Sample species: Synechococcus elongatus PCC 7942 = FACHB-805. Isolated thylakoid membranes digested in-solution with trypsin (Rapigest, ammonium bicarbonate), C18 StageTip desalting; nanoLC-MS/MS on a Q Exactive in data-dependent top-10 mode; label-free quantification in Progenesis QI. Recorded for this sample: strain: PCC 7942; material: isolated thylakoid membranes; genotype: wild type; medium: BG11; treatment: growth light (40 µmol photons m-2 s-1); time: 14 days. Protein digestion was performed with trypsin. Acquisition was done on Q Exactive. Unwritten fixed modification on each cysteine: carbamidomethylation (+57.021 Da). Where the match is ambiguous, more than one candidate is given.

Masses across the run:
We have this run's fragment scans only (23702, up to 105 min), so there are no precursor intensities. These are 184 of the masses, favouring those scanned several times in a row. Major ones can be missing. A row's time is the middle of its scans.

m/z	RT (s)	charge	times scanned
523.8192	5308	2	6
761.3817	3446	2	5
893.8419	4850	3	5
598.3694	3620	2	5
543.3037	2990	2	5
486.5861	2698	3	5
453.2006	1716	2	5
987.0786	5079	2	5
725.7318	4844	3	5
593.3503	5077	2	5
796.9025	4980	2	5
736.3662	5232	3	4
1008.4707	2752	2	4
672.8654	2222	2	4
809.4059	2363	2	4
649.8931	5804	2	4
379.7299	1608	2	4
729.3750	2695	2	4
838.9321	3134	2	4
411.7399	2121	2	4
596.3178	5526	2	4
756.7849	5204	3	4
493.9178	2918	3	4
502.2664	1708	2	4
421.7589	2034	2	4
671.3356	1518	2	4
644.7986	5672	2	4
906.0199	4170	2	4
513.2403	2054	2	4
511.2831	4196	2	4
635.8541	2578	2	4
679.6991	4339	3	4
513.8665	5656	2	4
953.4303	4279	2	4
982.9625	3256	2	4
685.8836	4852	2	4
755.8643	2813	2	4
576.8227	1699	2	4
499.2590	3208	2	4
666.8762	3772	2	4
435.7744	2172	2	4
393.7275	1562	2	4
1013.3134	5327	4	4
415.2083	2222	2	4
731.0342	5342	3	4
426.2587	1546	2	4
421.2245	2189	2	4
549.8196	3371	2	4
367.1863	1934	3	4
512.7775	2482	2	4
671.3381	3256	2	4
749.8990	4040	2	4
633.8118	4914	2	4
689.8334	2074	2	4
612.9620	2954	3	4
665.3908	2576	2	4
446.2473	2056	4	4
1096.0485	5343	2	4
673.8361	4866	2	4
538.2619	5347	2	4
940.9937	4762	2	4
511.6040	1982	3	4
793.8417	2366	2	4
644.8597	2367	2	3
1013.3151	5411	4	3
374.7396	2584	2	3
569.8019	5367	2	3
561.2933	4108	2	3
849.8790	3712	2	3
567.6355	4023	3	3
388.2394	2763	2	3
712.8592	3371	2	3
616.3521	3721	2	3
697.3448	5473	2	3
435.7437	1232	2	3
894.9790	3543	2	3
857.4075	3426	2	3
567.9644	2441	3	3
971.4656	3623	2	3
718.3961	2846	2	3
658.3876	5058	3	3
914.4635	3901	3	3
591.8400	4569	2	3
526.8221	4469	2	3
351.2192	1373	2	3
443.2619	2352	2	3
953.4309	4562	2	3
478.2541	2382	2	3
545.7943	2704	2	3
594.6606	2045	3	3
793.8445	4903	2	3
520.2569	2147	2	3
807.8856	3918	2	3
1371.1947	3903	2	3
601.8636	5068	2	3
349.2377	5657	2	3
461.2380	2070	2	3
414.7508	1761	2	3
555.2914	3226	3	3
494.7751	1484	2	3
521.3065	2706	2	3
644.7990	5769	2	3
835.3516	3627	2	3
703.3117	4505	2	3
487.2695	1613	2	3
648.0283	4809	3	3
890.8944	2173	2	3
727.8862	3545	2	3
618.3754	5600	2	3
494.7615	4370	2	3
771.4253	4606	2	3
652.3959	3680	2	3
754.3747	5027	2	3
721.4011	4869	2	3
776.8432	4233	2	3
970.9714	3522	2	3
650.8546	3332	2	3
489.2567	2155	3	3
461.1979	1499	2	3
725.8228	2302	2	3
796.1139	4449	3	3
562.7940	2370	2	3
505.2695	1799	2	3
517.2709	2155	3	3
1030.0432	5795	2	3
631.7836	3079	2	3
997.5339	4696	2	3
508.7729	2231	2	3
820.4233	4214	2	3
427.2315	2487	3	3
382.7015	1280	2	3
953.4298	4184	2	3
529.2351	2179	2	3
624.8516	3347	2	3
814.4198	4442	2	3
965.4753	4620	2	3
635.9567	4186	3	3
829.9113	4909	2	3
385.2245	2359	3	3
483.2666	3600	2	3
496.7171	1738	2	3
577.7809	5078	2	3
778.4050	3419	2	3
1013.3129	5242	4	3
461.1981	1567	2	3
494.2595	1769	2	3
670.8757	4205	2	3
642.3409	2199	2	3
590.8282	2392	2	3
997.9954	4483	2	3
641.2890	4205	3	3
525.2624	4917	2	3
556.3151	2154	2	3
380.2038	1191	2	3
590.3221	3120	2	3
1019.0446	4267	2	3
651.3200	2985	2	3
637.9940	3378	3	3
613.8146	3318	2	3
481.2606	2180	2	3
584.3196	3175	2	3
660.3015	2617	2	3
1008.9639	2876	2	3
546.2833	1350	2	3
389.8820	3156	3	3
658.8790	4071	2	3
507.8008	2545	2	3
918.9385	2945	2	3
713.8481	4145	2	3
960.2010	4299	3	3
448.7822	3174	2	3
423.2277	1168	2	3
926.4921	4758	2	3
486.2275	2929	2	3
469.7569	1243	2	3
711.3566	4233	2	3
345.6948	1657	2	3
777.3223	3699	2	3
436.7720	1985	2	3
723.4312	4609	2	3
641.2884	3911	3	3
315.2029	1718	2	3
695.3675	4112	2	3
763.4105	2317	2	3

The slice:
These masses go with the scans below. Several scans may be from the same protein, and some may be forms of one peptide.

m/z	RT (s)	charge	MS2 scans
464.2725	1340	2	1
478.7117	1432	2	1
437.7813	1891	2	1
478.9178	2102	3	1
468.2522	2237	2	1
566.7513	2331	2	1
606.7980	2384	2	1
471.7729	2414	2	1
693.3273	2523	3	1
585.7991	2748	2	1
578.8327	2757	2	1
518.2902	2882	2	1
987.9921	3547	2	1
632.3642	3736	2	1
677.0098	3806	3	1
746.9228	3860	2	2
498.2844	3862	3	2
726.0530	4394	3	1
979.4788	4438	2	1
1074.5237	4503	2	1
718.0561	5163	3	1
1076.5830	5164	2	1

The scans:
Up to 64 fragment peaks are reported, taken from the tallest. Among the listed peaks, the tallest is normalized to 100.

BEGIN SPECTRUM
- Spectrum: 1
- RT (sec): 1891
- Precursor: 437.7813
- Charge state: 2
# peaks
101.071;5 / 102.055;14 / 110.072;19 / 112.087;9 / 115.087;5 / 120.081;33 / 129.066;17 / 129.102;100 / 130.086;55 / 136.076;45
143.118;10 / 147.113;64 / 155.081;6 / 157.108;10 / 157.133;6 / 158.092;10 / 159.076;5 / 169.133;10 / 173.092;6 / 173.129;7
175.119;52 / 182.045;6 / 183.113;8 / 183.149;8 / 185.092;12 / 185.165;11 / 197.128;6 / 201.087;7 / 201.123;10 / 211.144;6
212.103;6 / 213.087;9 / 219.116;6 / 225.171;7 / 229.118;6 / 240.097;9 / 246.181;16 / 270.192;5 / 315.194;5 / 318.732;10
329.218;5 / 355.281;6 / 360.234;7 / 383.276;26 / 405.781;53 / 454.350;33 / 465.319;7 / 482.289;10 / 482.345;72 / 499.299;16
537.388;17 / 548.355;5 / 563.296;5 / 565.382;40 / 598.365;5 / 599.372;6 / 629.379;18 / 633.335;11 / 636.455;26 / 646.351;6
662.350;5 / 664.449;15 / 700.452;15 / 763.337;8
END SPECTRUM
Candidates:
#1 RILVM[Oxidation]VK (confident, 99%)
From: 6-phosphogluconate dehydrogenase, decarboxylating (gnd, P21577)
Assigned peaks: imm. R-NH3 = 112.087, y1-H2O = 129.102, y1-NH3 = 130.086, y1 = 147.113, y2 = 246.181, b2 = 270.192, b5^2+ = 315.194, y3-CH4SO = 329.218, a3 = 355.281, b3 = 383.276, precursor-CH4SO^2+ = 405.781, a4 = 454.350, b4-NH3 = 465.319, b4 = 482.345, b5-CH4SO = 565.382, b5 = 629.379, b6-CH4SO = 664.449

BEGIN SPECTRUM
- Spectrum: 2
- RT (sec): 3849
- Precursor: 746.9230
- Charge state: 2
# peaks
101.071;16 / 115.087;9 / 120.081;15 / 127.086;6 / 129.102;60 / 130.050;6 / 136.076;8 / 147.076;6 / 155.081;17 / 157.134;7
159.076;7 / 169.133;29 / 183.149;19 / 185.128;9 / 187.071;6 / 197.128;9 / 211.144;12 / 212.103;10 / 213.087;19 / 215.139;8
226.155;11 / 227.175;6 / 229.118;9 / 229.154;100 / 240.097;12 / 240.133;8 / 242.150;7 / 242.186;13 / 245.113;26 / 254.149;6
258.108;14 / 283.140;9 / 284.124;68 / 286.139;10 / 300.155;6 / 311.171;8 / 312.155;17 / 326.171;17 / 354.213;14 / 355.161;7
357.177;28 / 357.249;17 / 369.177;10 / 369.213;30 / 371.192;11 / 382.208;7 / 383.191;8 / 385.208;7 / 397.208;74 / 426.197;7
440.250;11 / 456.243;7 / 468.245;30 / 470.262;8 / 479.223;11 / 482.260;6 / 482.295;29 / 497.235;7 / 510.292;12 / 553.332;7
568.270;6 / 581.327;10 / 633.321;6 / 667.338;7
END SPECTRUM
Candidates:
#1 AGGPVDAVVEQLKPL (confident, 99%)
From: 6-phosphogluconate dehydrogenase, decarboxylating (gnd, P21577)
Assigned peaks: a2 = 101.071, y2-H2O = 211.144, y2 = 229.154, b4 = 283.140, a5 = 354.213, y3 = 357.249, b5 = 382.208, b6-H2O = 479.223, b6 = 497.235, b7 = 568.270, b8 = 667.338

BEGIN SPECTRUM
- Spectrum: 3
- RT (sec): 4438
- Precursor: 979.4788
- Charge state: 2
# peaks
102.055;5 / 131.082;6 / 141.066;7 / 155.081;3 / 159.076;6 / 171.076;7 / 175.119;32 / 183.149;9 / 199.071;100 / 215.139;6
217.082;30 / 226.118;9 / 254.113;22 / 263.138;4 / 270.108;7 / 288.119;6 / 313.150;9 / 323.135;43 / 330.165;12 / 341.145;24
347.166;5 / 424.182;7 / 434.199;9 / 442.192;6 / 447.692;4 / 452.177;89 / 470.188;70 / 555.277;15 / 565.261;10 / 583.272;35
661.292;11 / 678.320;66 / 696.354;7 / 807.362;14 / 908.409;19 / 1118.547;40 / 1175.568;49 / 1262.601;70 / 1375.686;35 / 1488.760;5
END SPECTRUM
Candidates:
#1 [Gln->pyro-Glu]-QAASEILSGPITEPFSGDR (confident, 99%)
From: 6-phosphogluconate dehydrogenase, decarboxylating (gnd, P21577)
Assigned peaks: imm. E = 102.055, AS-CO internal = 131.082, AS-H2O internal = 141.066, a2 = 155.081, AS internal = 159.076, y1 = 175.119, SE-H2O internal = 199.071, IT internal = 215.139, SE internal = 217.082, a3 = 226.118, b3 = 254.113, ASE-H2O internal = 270.108, ASE internal = 288.119, a4 = 313.150, b4-H2O = 323.135, SEI internal = 330.165, b4 = 341.145, y3 = 347.166, y4 = 434.199, a5 = 442.192, b5-H2O = 452.177, b5 = 470.188, a6 = 555.277, b6-H2O = 565.261, b6 = 583.272, y6-NH3 = 661.292, y6 = 678.320, b7 = 696.354, y7 = 807.362, y8 = 908.409, y10 = 1118.547, y11 = 1175.568, y12 = 1262.601, y13 = 1375.686, y14 = 1488.760

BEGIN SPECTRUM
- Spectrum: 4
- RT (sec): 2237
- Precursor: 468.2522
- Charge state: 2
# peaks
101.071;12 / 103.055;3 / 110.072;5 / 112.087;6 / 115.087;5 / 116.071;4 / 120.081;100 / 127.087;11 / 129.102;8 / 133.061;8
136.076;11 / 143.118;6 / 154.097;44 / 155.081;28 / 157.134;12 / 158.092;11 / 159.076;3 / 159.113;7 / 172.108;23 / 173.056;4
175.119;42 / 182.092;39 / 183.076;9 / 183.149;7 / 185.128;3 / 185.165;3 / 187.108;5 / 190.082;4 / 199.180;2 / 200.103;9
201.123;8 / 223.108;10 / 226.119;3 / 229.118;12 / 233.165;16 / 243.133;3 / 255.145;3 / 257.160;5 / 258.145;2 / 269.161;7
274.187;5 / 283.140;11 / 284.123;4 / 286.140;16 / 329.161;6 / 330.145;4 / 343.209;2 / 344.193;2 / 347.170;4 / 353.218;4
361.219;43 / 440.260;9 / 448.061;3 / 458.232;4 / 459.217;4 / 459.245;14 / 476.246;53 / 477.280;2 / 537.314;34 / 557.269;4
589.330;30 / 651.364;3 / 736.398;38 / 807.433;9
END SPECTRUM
Candidates:
#1 QAFIDSVR (confident, 99%)
From: 6-phosphogluconate dehydrogenase, decarboxylating (gnd, P21577)
Assigned peaks: a1 = 101.071, imm. R-NH3 = 112.087, imm. F = 120.081, y1-NH3 = 158.092, SV-CO internal = 159.113, a2 = 172.108, y1 = 175.119, b2-H2O = 182.092, b2-NH3 = 183.076, SV internal = 187.108, b2 = 200.103, ID-CO internal = 201.123, ID internal = 229.118, y2-NH3 = 257.160, y2 = 274.187, b3-H2O = 329.161, b3-NH3 = 330.145, y3-H2O = 343.209, y3-NH3 = 344.193, b3 = 347.170, y3 = 361.219, y4-H2O = 458.232, y4-NH3 = 459.217, precursor-H2O^2+ = 459.245, y4 = 476.246, b5-H2O = 557.269, y5 = 589.330, y6 = 736.398, y7 = 807.433

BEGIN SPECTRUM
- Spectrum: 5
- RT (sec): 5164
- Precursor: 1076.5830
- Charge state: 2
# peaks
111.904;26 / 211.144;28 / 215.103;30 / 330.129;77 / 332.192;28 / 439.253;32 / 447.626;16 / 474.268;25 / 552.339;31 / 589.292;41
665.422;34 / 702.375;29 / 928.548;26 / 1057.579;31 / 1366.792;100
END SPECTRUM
Candidates:
#1 VDDLGTGQPLVELILDAAGQK (tentative, 45%)
#2 VDDLGTGQPLVELIIDAAGQK (tentative, 45%)
From: 6-phosphogluconate dehydrogenase, decarboxylating (gnd, P21577)
Assigned peaks, assuming the first: PL internal = 211.144, b2 = 215.103, b3 = 330.129, y3 = 332.192, PLVE internal = 439.253, y5 = 474.268, PLVEL internal = 552.339, y6 = 589.292, PLVELI internal = 665.422, y7 = 702.375, y9 = 928.548, y10 = 1057.579, y13 = 1366.792

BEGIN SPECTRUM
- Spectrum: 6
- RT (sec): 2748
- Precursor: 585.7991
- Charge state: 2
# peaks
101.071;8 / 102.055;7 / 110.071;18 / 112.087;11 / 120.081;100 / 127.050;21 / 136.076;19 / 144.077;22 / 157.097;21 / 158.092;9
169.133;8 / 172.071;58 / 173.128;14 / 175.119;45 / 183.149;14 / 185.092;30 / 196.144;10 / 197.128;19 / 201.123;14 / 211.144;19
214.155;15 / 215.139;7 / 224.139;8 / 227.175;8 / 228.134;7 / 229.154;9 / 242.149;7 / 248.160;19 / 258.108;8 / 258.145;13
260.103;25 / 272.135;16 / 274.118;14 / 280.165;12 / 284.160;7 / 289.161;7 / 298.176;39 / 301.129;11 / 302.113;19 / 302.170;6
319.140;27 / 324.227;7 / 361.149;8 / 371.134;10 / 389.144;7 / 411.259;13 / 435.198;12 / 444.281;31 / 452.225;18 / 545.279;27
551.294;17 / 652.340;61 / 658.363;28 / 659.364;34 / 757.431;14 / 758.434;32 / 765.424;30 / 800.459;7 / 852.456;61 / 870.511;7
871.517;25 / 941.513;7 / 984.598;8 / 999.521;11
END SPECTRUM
Candidates:
#1 NGFSLTVYNR (confident, 99%)
From: 6-phosphogluconate dehydrogenase, decarboxylating (gnd, P21577)
Assigned peaks: imm. R-NH3 = 112.087, imm. F = 120.081, imm. Y = 136.076, a2 = 144.077, y1-NH3 = 158.092, b2 = 172.071, SL-CO internal = 173.128, y1 = 175.119, LT-H2O internal = 197.128, SL internal = 201.123, LT internal = 215.139, y2-NH3 = 272.135, SLT-H2O internal = 284.160, y2 = 289.161, b3-H2O = 301.129, b3-NH3 = 302.113, SLT internal = 302.170, b3 = 319.140, b4-NH3 = 389.144, y3-NH3 = 435.198, y3 = 452.225, y4 = 551.294, y5 = 652.340, y6 = 765.424, y7 = 852.456, y8 = 999.521

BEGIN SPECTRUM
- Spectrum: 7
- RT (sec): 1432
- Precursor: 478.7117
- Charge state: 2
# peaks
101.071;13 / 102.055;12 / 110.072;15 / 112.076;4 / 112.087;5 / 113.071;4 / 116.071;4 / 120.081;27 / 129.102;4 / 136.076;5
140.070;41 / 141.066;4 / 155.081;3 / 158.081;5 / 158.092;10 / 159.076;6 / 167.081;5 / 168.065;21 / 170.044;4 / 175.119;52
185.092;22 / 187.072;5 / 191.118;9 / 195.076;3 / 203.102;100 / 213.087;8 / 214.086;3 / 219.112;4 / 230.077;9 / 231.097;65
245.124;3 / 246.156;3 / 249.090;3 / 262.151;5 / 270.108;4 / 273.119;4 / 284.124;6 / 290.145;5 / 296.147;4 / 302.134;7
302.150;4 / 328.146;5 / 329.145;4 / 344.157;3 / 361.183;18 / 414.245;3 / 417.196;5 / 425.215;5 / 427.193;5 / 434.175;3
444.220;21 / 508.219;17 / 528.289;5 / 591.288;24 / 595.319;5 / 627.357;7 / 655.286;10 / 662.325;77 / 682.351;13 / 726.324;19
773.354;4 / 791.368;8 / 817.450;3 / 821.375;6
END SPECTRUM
Candidates:
#1 TEAFM[Oxidation]ADR (confident, 99%)
From: 6-phosphogluconate dehydrogenase, decarboxylating (gnd, P21577)
Assigned peaks: imm. E = 102.055, imm. R-NH3 = 112.087, imm. F = 120.081, y1-NH3 = 158.092, AD-CO internal = 159.076, y1 = 175.119, AD internal = 187.072, AF-CO internal = 191.118, a2 = 203.102, b2-H2O = 213.087, AF internal = 219.112, b2 = 231.097, y2-NH3 = 273.119, b3-H2O = 284.124, y2 = 290.145, y5-CH4SO^2+ = 296.147, b3 = 302.134, y5^2+ = 328.146, y3-NH3 = 344.157, y3 = 361.183, y4-CH4SO = 444.220, y4 = 508.219, y5-CH4SO = 591.288, y5 = 655.286, y6-CH4SO = 662.325, y6 = 726.324, y7-CH4SO = 791.368

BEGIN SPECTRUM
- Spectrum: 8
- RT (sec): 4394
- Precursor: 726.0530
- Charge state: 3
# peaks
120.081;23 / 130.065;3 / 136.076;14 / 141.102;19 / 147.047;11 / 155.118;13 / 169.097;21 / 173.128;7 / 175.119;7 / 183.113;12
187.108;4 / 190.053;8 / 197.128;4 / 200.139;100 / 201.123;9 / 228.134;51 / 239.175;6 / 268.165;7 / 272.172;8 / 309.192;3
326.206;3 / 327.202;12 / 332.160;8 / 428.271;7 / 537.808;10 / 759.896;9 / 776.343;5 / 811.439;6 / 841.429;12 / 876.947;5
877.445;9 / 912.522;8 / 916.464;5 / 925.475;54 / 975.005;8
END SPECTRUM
Candidates:
#1 NIVPAYSLEDFVASLERPR (confident, 99%)
From: 6-phosphogluconate dehydrogenase, decarboxylating (gnd, P21577)
Assigned peaks: imm. F = 120.081, imm. Y = 136.076, PA-CO internal = 141.102, PA internal = 169.097, SL-CO internal = 173.128, y1 = 175.119, SL-H2O internal = 183.113, VP internal = 197.128, a2 = 200.139, SL internal = 201.123, b2 = 228.134, VPA internal = 268.165, y2 = 272.172, b3-H2O = 309.192, b3 = 327.202, PAY internal = 332.160, y3 = 428.271, y9^2+ = 537.808, y13^2+ = 759.896, y7-NH3 = 811.439, y14^2+ = 841.429, y15^2+ = 876.947, y15^2+ isotope = 877.445, y16-H2O^2+ = 916.464, y16^2+ = 925.475, y17^2+ = 975.005

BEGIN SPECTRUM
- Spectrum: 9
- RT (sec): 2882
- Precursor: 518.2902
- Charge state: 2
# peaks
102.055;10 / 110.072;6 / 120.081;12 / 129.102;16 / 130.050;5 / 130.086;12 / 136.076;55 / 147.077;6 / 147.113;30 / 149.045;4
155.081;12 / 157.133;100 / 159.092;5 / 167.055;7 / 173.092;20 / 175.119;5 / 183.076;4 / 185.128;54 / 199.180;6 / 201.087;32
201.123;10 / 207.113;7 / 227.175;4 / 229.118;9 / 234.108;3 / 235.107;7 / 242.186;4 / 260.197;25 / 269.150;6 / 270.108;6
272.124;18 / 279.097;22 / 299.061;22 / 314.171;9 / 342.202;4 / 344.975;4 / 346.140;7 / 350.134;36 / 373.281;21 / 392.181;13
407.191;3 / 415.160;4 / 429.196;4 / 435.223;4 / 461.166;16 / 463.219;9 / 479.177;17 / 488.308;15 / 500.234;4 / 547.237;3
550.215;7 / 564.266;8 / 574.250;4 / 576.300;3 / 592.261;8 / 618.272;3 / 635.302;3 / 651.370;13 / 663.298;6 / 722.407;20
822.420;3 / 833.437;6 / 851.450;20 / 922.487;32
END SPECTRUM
Candidates:
#1 IAEAYDLLK (confident, 99%)
From: 6-phosphogluconate dehydrogenase, decarboxylating (gnd, P21577)
Assigned peaks: imm. E = 102.055, y1-H2O = 129.102, y1-NH3 = 130.086, imm. Y = 136.076, y1 = 147.113, a2 = 157.133, AE-CO internal = 173.092, AE-H2O internal = 183.076, b2 = 185.128, LL-CO internal = 199.180, AE internal = 201.087, DL-CO internal = 201.123, AY-CO internal = 207.113, LL internal = 227.175, DL internal = 229.118, AY internal = 235.107, y2-H2O = 242.186, y2 = 260.197, AEA internal = 272.124, YD internal = 279.097, b3 = 314.171, DLL internal = 342.202, AYD internal = 350.134, y3 = 373.281, YDL internal = 392.181, AYDL internal = 463.219, EAYD internal = 479.177, y4 = 488.308, a6 = 635.302, y5 = 651.370, b6 = 663.298, y6 = 722.407, y7-H2O = 833.437, y7 = 851.450, y8 = 922.487

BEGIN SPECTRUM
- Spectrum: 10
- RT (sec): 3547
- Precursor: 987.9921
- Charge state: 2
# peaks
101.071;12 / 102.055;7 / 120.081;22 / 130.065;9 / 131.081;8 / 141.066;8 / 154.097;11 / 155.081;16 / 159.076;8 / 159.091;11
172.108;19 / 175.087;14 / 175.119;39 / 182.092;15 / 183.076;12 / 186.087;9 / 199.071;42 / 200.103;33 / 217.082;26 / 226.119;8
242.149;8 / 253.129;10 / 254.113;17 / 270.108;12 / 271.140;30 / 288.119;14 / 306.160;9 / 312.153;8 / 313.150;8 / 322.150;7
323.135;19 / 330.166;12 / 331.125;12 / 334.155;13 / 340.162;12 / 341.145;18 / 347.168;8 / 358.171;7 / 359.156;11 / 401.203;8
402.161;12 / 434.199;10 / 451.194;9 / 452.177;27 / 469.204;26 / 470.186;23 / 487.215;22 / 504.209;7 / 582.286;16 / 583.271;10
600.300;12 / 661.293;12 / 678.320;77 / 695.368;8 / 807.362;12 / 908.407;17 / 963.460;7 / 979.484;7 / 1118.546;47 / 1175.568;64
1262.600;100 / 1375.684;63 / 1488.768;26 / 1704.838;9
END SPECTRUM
Compared with scan 3, this peptide measures about 17.03 Da heavier. Recurring here: that scan's y6, y7, y8, y10, y11, y12, y13 and y14. Shifted by that mass: scan 3's b3 to 271.140, b4 to 358.171, b5 to 487.215, b6 to 600.300.
Candidates:
#1 QAASEILSGPITEPFSGDR (confident, 99%)
From: 6-phosphogluconate dehydrogenase, decarboxylating (gnd, P21577)
Assigned peaks: a1 = 101.071, imm. E = 102.055, imm. F = 120.081, AS-CO internal = 131.081, AS-H2O internal = 141.066, GP internal = 155.081, AS internal = 159.076, a2 = 172.108, y1 = 175.119, b2-H2O = 182.092, b2-NH3 = 183.076, SE-H2O internal = 199.071, b2 = 200.103, SE internal = 217.082, b3-H2O = 253.129, b3-NH3 = 254.113, ASE-H2O internal = 270.108, b3 = 271.140, ASE internal = 288.119, SEI-H2O internal = 312.153, SEI internal = 330.166, b4-H2O = 340.162, b4-NH3 = 341.145, y3 = 347.168, b4 = 358.171, AASE internal = 359.156, ASEI internal = 401.203, y4 = 434.199, b5-H2O = 469.204, b5-NH3 = 470.186, b5 = 487.215, PFSGD internal = 504.209, b6-H2O = 582.286, b6-NH3 = 583.271, b6 = 600.300, y6-NH3 = 661.293, y6 = 678.320, b7-H2O = 695.368, y7 = 807.362, y8 = 908.407, precursor-NH3^2+ = 979.484, y10 = 1118.546, y11 = 1175.568, y12 = 1262.600, y13 = 1375.684, y14 = 1488.768, y16 = 1704.838

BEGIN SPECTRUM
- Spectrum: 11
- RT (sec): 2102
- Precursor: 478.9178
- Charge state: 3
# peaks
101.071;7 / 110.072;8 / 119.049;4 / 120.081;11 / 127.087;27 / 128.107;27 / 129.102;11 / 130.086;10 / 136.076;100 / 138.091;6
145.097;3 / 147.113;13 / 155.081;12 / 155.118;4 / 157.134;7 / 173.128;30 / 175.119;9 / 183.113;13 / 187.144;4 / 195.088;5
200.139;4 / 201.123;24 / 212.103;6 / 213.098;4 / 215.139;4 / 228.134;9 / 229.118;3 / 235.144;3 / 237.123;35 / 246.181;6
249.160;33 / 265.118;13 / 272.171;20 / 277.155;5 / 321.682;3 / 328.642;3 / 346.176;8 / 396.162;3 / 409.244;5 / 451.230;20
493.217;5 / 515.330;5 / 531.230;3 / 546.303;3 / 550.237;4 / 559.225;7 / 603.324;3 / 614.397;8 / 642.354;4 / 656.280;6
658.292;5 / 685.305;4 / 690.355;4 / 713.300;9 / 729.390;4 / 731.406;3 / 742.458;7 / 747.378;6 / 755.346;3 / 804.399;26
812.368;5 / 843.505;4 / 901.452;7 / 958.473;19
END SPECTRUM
Candidates:
#1 VTYIGPGGSGHYVK (confident, 99%)
From: 6-phosphogluconate dehydrogenase, decarboxylating (gnd, P21577)
Assigned peaks: imm. H = 110.072, GP-CO internal = 127.087, y1-H2O = 129.102, y1-NH3 = 130.086, imm. Y = 136.076, y1 = 147.113, GP internal = 155.081, a2 = 173.128, b2-H2O = 183.113, GH internal = 195.088, b2 = 201.123, GPG internal = 212.103, TY-CO internal = 237.123, y2 = 246.181, YI-CO internal = 249.160, TY internal = 265.118, YI internal = 277.155, b3-H2O = 346.176, y3 = 409.244, y9^2+ = 451.230, PGGSGH internal = 493.217, y4 = 546.303, y5 = 603.324, y6 = 690.355, y7 = 747.378, y8 = 804.399, y9 = 901.452, y10 = 958.473

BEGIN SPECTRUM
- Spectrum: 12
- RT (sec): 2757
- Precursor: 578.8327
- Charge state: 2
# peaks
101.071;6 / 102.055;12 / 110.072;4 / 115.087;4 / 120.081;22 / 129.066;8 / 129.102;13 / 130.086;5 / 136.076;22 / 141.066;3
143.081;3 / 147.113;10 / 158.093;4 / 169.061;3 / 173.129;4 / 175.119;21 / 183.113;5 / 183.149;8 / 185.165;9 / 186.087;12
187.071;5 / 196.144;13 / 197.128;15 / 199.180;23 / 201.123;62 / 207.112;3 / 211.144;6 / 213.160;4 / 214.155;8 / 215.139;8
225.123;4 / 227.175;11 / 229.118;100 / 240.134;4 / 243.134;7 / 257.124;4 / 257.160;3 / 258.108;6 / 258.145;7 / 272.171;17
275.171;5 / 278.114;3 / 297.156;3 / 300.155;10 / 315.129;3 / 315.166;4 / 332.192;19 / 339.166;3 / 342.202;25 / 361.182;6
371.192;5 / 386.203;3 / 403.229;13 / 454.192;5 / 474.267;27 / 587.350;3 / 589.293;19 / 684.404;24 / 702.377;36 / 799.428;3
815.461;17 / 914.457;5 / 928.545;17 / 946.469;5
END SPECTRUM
Candidates:
#1 VELILDAAGQK (tentative, 50%)
#2 VELIIDAAGQK (tentative, 50%)
From: 6-phosphogluconate dehydrogenase, decarboxylating (gnd, P21577)
Assigned peaks, assuming the first: imm. Q = 101.071, imm. E = 102.055, AA-CO internal = 115.087, AG internal = 129.066, y1-H2O = 129.102, y1-NH3 = 130.086, AA internal = 143.081, y1 = 147.113, GQ-CO internal = 158.093, GQ internal = 186.087, DA internal = 187.071, LI-CO internal = 199.180, a2 = 201.123, EL-CO internal = 215.139, EL-H2O internal = 225.123, LI internal = 227.175, b2 = 229.118, EL internal = 243.134, AGQ internal = 257.124, y2-H2O = 257.160, DAA internal = 258.108, y2-NH3 = 258.145, y2 = 275.171, LDA internal = 300.155, DAAG internal = 315.129, y3-NH3 = 315.166, y3 = 332.192, b3 = 342.202, LDAA internal = 371.192, y4-NH3 = 386.203, y4 = 403.229, y5 = 474.267, y6 = 589.293, y7 = 702.377, y8 = 815.461, y9 = 928.545

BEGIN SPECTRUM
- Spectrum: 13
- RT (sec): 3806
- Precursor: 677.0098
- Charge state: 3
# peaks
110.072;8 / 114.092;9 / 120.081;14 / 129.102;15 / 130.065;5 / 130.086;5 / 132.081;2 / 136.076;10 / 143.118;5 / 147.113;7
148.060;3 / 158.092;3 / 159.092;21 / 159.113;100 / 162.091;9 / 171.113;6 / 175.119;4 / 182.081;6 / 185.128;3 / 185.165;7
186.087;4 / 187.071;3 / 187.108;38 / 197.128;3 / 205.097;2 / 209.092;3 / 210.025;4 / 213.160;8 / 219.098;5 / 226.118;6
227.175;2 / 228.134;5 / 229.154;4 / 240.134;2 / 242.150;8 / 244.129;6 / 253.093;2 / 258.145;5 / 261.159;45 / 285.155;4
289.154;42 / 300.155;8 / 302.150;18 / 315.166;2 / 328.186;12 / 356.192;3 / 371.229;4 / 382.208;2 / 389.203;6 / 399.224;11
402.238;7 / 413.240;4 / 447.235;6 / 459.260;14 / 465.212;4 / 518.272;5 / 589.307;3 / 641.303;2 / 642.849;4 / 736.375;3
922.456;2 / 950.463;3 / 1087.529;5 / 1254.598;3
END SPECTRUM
Candidates:
#1 SVAGLNASELHDVFAAWNK (confident, 99%)
From: 6-phosphogluconate dehydrogenase, decarboxylating (gnd, P21577)
Assigned peaks: imm. H = 110.072, imm. F = 120.081, y1-H2O = 129.102, y1-NH3 = 130.086, VA-CO internal = 143.118, y1 = 147.113, NA-CO internal = 158.092, imm. W = 159.092, a2 = 159.113, VA internal = 171.113, NA internal = 186.087, b2 = 187.108, LN internal = 228.134, b3-H2O = 240.134, AGL internal = 242.150, y2-NH3 = 244.129, HD internal = 253.093, b3 = 258.145, GLN internal = 285.155, b4 = 315.166, AGLN internal = 356.192, y3 = 447.235, y4 = 518.272, y5 = 589.307, y6 = 736.375, y9 = 1087.529

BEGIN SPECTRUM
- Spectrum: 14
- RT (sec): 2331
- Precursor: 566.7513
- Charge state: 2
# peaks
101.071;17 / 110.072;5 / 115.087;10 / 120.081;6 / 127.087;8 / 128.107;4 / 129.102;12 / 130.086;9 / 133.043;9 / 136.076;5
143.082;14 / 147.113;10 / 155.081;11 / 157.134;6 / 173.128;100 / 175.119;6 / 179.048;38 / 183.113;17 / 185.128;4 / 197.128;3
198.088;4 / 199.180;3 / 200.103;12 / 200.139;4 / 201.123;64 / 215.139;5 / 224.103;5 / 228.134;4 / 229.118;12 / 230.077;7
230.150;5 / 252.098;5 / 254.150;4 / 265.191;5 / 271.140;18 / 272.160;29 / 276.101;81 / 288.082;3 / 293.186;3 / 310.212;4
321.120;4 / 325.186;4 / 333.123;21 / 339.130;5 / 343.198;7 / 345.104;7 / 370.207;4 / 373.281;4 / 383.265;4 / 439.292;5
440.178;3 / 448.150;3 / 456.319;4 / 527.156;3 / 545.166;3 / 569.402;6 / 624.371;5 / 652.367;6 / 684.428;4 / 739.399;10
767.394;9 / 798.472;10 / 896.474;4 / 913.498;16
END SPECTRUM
Candidates:
#1 SIAAQVDDGPC (confident, 99%)
From: 6-phosphogluconate dehydrogenase, decarboxylating (gnd, P21577)
Assigned peaks: imm. Q = 101.071, AA-CO internal = 115.087, GP-CO internal = 127.087, imm. C(cam) = 133.043, AA internal = 143.082, GP internal = 155.081, IA-CO internal = 157.134, a2 = 173.128, y1 = 179.048, b2-H2O = 183.113, IA internal = 185.128, AQ internal = 200.103, QV-CO internal = 200.139, b2 = 201.123, QV internal = 228.134, b3-H2O = 254.150, AAQ internal = 271.140, b3 = 272.160, y2 = 276.101, DDG internal = 288.082, b4-H2O = 325.186, y3 = 333.123, b4 = 343.198, AAQV internal = 370.207, y4 = 448.150, y5-H2O = 545.166

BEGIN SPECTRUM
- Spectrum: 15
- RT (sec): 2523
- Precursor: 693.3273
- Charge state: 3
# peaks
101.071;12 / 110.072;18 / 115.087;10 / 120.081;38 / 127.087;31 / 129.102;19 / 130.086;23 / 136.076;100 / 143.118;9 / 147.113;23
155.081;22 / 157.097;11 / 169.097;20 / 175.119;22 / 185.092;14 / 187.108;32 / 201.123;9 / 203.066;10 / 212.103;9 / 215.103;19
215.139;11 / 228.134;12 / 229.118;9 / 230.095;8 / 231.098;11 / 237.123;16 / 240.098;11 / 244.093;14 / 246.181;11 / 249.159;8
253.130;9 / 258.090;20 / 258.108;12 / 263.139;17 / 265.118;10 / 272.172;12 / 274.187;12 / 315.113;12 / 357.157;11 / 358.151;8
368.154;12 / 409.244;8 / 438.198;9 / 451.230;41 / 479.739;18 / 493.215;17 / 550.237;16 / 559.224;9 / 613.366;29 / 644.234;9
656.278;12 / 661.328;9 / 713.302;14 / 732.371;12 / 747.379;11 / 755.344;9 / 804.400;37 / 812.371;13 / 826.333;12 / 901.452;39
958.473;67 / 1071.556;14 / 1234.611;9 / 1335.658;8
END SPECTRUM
Relative to scan 11, the neutral mass is about 643.23 Da heavier. Recurring here: that scan's y1, y2, y3, y7, y8, y9, y9^2+ and y10.
Candidates:
#1 VDDGPCVTYIGPGGSGHYVK (confident, 99%)
From: 6-phosphogluconate dehydrogenase, decarboxylating (gnd, P21577)
Assigned peaks: imm. H = 110.072, GP-CO internal = 127.087, y1-H2O = 129.102, y1-NH3 = 130.086, imm. Y = 136.076, y1 = 147.113, GP internal = 155.081, a2 = 187.108, VT internal = 201.123, GPG internal = 212.103, b2 = 215.103, PC-CO internal = 230.095, TY-CO internal = 237.123, y2 = 246.181, PC internal = 258.090, YV internal = 263.139, TY internal = 265.118, GPC internal = 315.113, PCV internal = 357.157, GHY internal = 358.151, y3 = 409.244, y9^2+ = 451.230, y10^2+ = 479.739, PGGSGH internal = 493.215, b6 = 644.234, y7 = 747.379, y8 = 804.400, b8-H2O = 826.333, y9 = 901.452, y10 = 958.473, y11 = 1071.556, y12 = 1234.611, y13 = 1335.658

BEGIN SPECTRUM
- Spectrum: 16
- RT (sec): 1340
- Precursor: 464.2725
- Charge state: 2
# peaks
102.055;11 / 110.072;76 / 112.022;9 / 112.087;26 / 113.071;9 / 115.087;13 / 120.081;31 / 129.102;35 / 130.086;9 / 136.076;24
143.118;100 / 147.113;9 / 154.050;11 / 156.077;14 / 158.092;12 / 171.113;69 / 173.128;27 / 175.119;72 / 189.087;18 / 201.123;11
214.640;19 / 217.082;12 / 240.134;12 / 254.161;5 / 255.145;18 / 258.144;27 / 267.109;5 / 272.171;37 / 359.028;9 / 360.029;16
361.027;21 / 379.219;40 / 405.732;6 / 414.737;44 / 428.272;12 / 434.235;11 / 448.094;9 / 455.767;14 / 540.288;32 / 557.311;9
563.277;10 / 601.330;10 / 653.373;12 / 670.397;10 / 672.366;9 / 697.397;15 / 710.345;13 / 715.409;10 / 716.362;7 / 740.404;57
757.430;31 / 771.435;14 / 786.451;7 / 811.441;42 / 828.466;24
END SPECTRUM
Relative to scan 8, this peptide measures about 1248.61 Da lighter. The peaks in common include that scan's y1, y2 and y3.
Candidates:
#1 VASLERPR (confident, 99%)
From: 6-phosphogluconate dehydrogenase, decarboxylating (gnd, P21577)
Assigned peaks: imm. E = 102.055, imm. R-NH3 = 112.087, a2 = 143.118, y1-NH3 = 158.092, b2 = 171.113, SL-CO internal = 173.128, y1 = 175.119, SL internal = 201.123, b3-H2O = 240.134, y2-H2O = 254.161, y2-NH3 = 255.145, b3 = 258.144, y2 = 272.171, y6^2+ = 379.219, y7-H2O^2+ = 405.732, y7^2+ = 414.737, y3 = 428.272, y4-NH3 = 540.288, y4 = 557.311, y5-NH3 = 653.373, y5 = 670.397, y6-NH3 = 740.404, y6 = 757.430, y7-NH3 = 811.441, y7 = 828.466

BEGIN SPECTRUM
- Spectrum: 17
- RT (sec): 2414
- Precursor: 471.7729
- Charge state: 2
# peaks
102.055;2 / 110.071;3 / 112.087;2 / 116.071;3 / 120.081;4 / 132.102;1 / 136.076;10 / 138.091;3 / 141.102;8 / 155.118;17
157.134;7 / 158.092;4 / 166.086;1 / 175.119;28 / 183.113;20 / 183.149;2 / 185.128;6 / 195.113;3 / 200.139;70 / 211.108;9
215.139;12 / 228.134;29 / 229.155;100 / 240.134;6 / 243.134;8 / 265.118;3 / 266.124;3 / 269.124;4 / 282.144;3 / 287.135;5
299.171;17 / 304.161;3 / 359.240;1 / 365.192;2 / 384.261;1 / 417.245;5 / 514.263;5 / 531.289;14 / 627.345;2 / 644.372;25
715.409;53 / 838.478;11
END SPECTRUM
Candidates:
#1 NLALNIER (confident, 99%)
From: 6-phosphogluconate dehydrogenase, decarboxylating (gnd, P21577)
Assigned peaks: imm. E = 102.055, imm. R-NH3 = 112.087, LA-CO internal = 157.134, y1-NH3 = 158.092, y1 = 175.119, LA internal = 185.128, a2 = 200.139, b2-NH3 = 211.108, IE-CO internal = 215.139, b2 = 228.134, IE internal = 243.134, b3-NH3 = 282.144, y2-NH3 = 287.135, b3 = 299.171, y2 = 304.161, y3 = 417.245, y4-NH3 = 514.263, y4 = 531.289, y5-NH3 = 627.345, y5 = 644.372, y6 = 715.409

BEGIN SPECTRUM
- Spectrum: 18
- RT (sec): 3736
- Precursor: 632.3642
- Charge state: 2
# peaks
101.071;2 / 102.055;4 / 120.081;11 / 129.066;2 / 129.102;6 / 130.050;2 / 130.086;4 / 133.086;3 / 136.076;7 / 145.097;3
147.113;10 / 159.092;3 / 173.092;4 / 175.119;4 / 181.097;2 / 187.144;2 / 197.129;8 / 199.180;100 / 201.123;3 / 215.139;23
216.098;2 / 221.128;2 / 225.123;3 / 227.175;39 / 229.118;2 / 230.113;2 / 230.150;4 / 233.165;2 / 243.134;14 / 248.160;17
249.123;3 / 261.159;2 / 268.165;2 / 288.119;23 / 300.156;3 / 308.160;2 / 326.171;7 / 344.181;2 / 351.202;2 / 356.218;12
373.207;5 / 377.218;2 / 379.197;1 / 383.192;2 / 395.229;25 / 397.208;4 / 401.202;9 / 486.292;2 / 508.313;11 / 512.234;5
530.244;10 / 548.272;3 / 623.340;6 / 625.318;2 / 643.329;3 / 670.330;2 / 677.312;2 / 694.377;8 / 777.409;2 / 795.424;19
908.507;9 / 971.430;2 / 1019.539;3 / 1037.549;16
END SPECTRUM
Candidates:
#1 LIEITADIFTK (confident, 99%)
From: 6-phosphogluconate dehydrogenase, decarboxylating (gnd, P21577)
Assigned peaks: imm. E = 102.055, imm. F = 120.081, y1-H2O = 129.102, y1-NH3 = 130.086, TA-CO internal = 145.097, y1 = 147.113, TA internal = 173.092, IT-CO internal = 187.144, IT-H2O internal = 197.129, a2 = 199.180, DI-CO internal = 201.123, IT internal = 215.139, FT-CO internal = 221.128, IE-H2O internal = 225.123, b2 = 227.175, DI internal = 229.118, y2-H2O = 230.150, IF-CO internal = 233.165, IE internal = 243.134, y2 = 248.160, FT internal = 249.123, IF internal = 261.159, TAD internal = 288.119, ADI internal = 300.156, EIT-H2O internal = 326.171, EIT internal = 344.181, b3 = 356.218, y3-H2O = 377.218, y3 = 395.229, ITAD internal = 401.202, y4 = 508.313, y5 = 623.340, y6 = 694.377, y7-H2O = 777.409, y7 = 795.424, y8 = 908.507, y9-H2O = 1019.539, y9 = 1037.549

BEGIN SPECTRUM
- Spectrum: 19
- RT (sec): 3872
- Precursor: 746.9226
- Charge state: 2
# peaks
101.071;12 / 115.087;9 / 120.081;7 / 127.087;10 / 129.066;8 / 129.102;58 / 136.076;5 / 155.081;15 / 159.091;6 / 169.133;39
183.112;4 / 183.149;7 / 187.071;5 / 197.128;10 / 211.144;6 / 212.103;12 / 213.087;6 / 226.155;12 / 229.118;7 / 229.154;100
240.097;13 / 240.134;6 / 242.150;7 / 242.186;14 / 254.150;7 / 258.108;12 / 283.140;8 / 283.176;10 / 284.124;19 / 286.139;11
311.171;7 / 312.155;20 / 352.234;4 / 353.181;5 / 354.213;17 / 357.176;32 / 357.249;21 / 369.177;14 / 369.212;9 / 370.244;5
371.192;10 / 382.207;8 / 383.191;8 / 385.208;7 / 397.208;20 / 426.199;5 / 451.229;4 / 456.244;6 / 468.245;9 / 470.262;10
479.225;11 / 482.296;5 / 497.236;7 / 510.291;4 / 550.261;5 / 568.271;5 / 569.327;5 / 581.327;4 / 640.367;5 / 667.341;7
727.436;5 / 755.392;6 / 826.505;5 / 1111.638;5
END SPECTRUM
The same precursor as scan 2 and at about the same time. Recurring here: scan 2's b4, b5, b6, b7, b8, y2 and y3.
Candidates:
#1 AGGPVDAVVEQLKPL (confident, 99%)
From: 6-phosphogluconate dehydrogenase, decarboxylating (gnd, P21577)
Assigned peaks: a2 = 101.071, b2 = 129.066, y2-H2O = 211.144, GGP internal = 212.103, y2 = 229.154, GPV internal = 254.150, b4 = 283.140, VDA internal = 286.139, GGPV internal = 311.171, PVD internal = 312.155, EQL-H2O internal = 353.181, a5 = 354.213, VEQ internal = 357.176, y3 = 357.249, GPVD internal = 369.177, QLK internal = 370.244, EQL internal = 371.192, b5 = 382.207, PVDA internal = 383.191, VDAV internal = 385.208, VVEQ internal = 456.244, VEQL internal = 470.262, b6-H2O = 479.225, b6 = 497.236, b7-H2O = 550.261, b7 = 568.271, PVDAVV internal = 581.327, b8 = 667.341, y6 = 727.436, y7 = 826.505, y10 = 1111.638

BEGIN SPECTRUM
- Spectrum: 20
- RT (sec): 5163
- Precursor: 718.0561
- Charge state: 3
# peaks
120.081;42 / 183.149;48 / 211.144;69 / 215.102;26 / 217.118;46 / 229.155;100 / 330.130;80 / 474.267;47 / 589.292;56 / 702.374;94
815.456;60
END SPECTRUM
Candidates:
#1 VDDLGTGQPLVELILDAAGQK (tentative, 45%)
#2 VDDLGTGQPLVELIIDAAGQK (tentative, 45%)
From: 6-phosphogluconate dehydrogenase, decarboxylating (gnd, P21577)
Assigned peaks, assuming the first: PL-CO internal = 183.149, PL internal = 211.144, b2 = 215.102, b3 = 330.130, y5 = 474.267, y6 = 589.292, y7 = 702.374, y8 = 815.456

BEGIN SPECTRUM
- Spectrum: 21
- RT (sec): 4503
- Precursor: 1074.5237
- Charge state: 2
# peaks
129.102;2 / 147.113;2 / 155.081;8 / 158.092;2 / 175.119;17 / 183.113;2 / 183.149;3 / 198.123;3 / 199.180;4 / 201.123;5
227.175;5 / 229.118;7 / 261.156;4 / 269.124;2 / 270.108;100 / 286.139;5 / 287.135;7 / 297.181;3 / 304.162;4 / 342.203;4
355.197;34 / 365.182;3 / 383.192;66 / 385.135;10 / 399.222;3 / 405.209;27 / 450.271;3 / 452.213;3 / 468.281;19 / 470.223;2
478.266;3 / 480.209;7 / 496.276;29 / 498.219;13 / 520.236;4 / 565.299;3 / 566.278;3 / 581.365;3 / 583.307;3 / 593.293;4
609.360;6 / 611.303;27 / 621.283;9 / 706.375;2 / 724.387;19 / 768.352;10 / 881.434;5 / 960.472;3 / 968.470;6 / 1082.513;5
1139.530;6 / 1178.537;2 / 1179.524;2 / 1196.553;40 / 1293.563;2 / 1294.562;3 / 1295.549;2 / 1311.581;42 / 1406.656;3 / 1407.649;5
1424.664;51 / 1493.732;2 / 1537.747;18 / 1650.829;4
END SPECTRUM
Candidates:
#1 LDPGDLIIDGGNSLFTDTER (confident, 99%)
From: 6-phosphogluconate dehydrogenase, decarboxylating (gnd, P21577)
Assigned peaks: PG internal = 155.081, y1-NH3 = 158.092, y1 = 175.119, LI-CO internal = 199.180, a2 = 201.123, LI internal = 227.175, b2 = 229.118, DPG internal = 270.108, GDL internal = 286.139, y2-NH3 = 287.135, y2 = 304.162, DLI internal = 342.203, a4 = 355.197, b4-H2O = 365.182, b4 = 383.192, DPGD internal = 385.135, GDLI internal = 399.222, y3 = 405.209, a5 = 470.223, b5-H2O = 480.209, PGDLI internal = 496.276, b5 = 498.219, y4 = 520.236, a6 = 583.307, b6-H2O = 593.293, PGDLII internal = 609.360, b6 = 611.303, y5 = 621.283, b7-H2O = 706.375, b7 = 724.387, y6 = 768.352, y7 = 881.434, y18^2+ = 960.472, y8 = 968.470, y9 = 1082.513, y10 = 1139.530, y11-H2O = 1178.537, y11-NH3 = 1179.524, y11 = 1196.553, y12-H2O = 1293.563, y12-NH3 = 1294.562, y12 = 1311.581, y13-H2O = 1406.656, y13-NH3 = 1407.649, y13 = 1424.664, y14 = 1537.747, y15 = 1650.829

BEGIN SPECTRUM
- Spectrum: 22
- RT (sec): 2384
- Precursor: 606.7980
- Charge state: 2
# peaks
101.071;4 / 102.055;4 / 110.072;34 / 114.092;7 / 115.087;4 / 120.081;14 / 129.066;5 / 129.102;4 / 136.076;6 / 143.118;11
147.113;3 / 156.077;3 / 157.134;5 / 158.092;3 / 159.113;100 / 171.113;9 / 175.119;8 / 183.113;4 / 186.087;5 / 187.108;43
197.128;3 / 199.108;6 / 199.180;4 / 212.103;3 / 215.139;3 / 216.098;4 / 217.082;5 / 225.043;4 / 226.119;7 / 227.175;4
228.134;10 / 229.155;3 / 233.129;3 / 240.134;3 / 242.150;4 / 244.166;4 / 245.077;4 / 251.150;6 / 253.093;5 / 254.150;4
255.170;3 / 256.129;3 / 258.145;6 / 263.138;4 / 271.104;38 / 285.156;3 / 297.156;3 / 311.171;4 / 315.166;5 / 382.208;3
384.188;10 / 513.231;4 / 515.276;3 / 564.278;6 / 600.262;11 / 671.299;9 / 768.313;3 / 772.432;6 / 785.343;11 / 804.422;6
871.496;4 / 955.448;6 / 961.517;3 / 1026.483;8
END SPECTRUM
Relative to scan 13, the neutral mass is about 816.43 Da lighter. The peaks in common include scan 13's b2, b3 and b4. Moved by the same mass: scan 13's y9 to 271.104 (y2 here).
Candidates:
#1 SVAGLNASELHD (confident, 99%)
From: 6-phosphogluconate dehydrogenase, decarboxylating (gnd, P21577)
Assigned peaks: AG-CO internal = 101.071, imm. E = 102.055, imm. H = 110.072, AG internal = 129.066, VA-CO internal = 143.118, NA-CO internal = 158.092, a2 = 159.113, VA internal = 171.113, NA internal = 186.087, b2 = 187.108, SE internal = 217.082, LN internal = 228.134, b3-H2O = 240.134, AGL internal = 242.150, LH internal = 251.150, y2-H2O = 253.093, b3 = 258.145, y2 = 271.104, GLN internal = 285.156, b4-H2O = 297.156, b4 = 315.166, y3 = 384.188, y4 = 513.231, y5 = 600.262, y6 = 671.299, y7-NH3 = 768.313, y7 = 785.343, y9 = 955.448, y10 = 1026.483

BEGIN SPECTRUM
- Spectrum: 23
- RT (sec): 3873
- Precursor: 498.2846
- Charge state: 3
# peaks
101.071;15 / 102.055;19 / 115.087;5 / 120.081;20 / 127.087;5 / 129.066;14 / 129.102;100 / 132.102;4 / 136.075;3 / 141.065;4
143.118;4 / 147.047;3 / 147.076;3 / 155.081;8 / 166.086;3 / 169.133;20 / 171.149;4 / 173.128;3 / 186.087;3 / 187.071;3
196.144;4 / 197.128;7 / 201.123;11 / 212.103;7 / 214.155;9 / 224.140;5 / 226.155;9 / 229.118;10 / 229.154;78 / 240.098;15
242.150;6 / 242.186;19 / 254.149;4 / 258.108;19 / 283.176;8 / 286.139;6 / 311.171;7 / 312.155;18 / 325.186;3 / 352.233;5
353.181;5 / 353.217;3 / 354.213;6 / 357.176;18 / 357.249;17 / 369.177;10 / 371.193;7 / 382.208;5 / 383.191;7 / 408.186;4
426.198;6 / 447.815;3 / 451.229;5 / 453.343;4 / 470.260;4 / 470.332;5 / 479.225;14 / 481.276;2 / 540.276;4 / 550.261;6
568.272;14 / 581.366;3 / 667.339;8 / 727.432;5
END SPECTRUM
Same neutral mass as scan 2, at another charge and at about the same time. Recurring here: that scan's b5, b7, b8, y2 and y3.
Candidates:
#1 AGGPVDAVVEQLKPL (confident, 99%)
From: 6-phosphogluconate dehydrogenase, decarboxylating (gnd, P21577)
Assigned peaks: a2 = 101.071, imm. E = 102.055, b2 = 129.066, y1 = 132.102, b3 = 186.087, GGP internal = 212.103, y2 = 229.154, GPV internal = 254.149, VDA internal = 286.139, GGPV internal = 311.171, PVD internal = 312.155, EQL-H2O internal = 353.181, a5 = 354.213, VEQ internal = 357.176, y3 = 357.249, GPVD internal = 369.177, EQL internal = 371.193, b5 = 382.208, PVDA internal = 383.191, VEQL internal = 470.260, y4 = 470.332, b6-H2O = 479.225, a7 = 540.276, b7-H2O = 550.261, b7 = 568.272, y5-NH3 = 581.366, b8 = 667.339, y6 = 727.432

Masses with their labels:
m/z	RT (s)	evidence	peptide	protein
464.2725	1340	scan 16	VASLERPR	gnd
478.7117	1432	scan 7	TEAFM[Oxidation]ADR	gnd
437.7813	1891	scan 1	RILVM[Oxidation]VK	gnd
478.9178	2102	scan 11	VTYIGPGGSGHYVK	gnd
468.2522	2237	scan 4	QAFIDSVR	gnd
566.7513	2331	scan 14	SIAAQVDDGPC	gnd
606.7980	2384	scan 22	SVAGLNASELHD	gnd
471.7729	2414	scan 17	NLALNIER	gnd
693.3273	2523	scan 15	VDDGPCVTYIGPGGSGHYVK	gnd
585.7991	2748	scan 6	NGFSLTVYNR	gnd
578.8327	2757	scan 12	VELILDAAGQK (I or L uncertain)	gnd
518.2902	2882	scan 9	IAEAYDLLK	gnd
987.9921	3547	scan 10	QAASEILSGPITEPFSGDR	gnd
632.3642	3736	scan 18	LIEITADIFTK	gnd
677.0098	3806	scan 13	SVAGLNASELHDVFAAWNK	gnd
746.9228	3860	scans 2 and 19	AGGPVDAVVEQLKPL	gnd
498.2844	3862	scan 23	AGGPVDAVVEQLKPL	gnd
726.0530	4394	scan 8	NIVPAYSLEDFVASLERPR	gnd
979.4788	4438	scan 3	[Gln->pyro-Glu]-QAASEILSGPITEPFSGDR	gnd
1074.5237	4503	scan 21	LDPGDLIIDGGNSLFTDTER	gnd
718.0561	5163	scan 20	VDDLGTGQPLVELILDAAGQK (I or L uncertain)	gnd
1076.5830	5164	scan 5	VDDLGTGQPLVELILDAAGQK (I or L uncertain)	gnd

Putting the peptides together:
- Scans 1, 2, 3, 4, 5, 6, 7, 8, 9, 10, 11, 12, 13, 14, 15, 16, 17, 18, 19, 20, 21, 22 and 23: 19 peptides of 6-phosphogluconate dehydrogenase, decarboxylating (gnd, P21577). These scans cover residues 17-34, 39-46, 51-111, 159-183, 197-224, 232-263 and 300-326 of its 471 residues.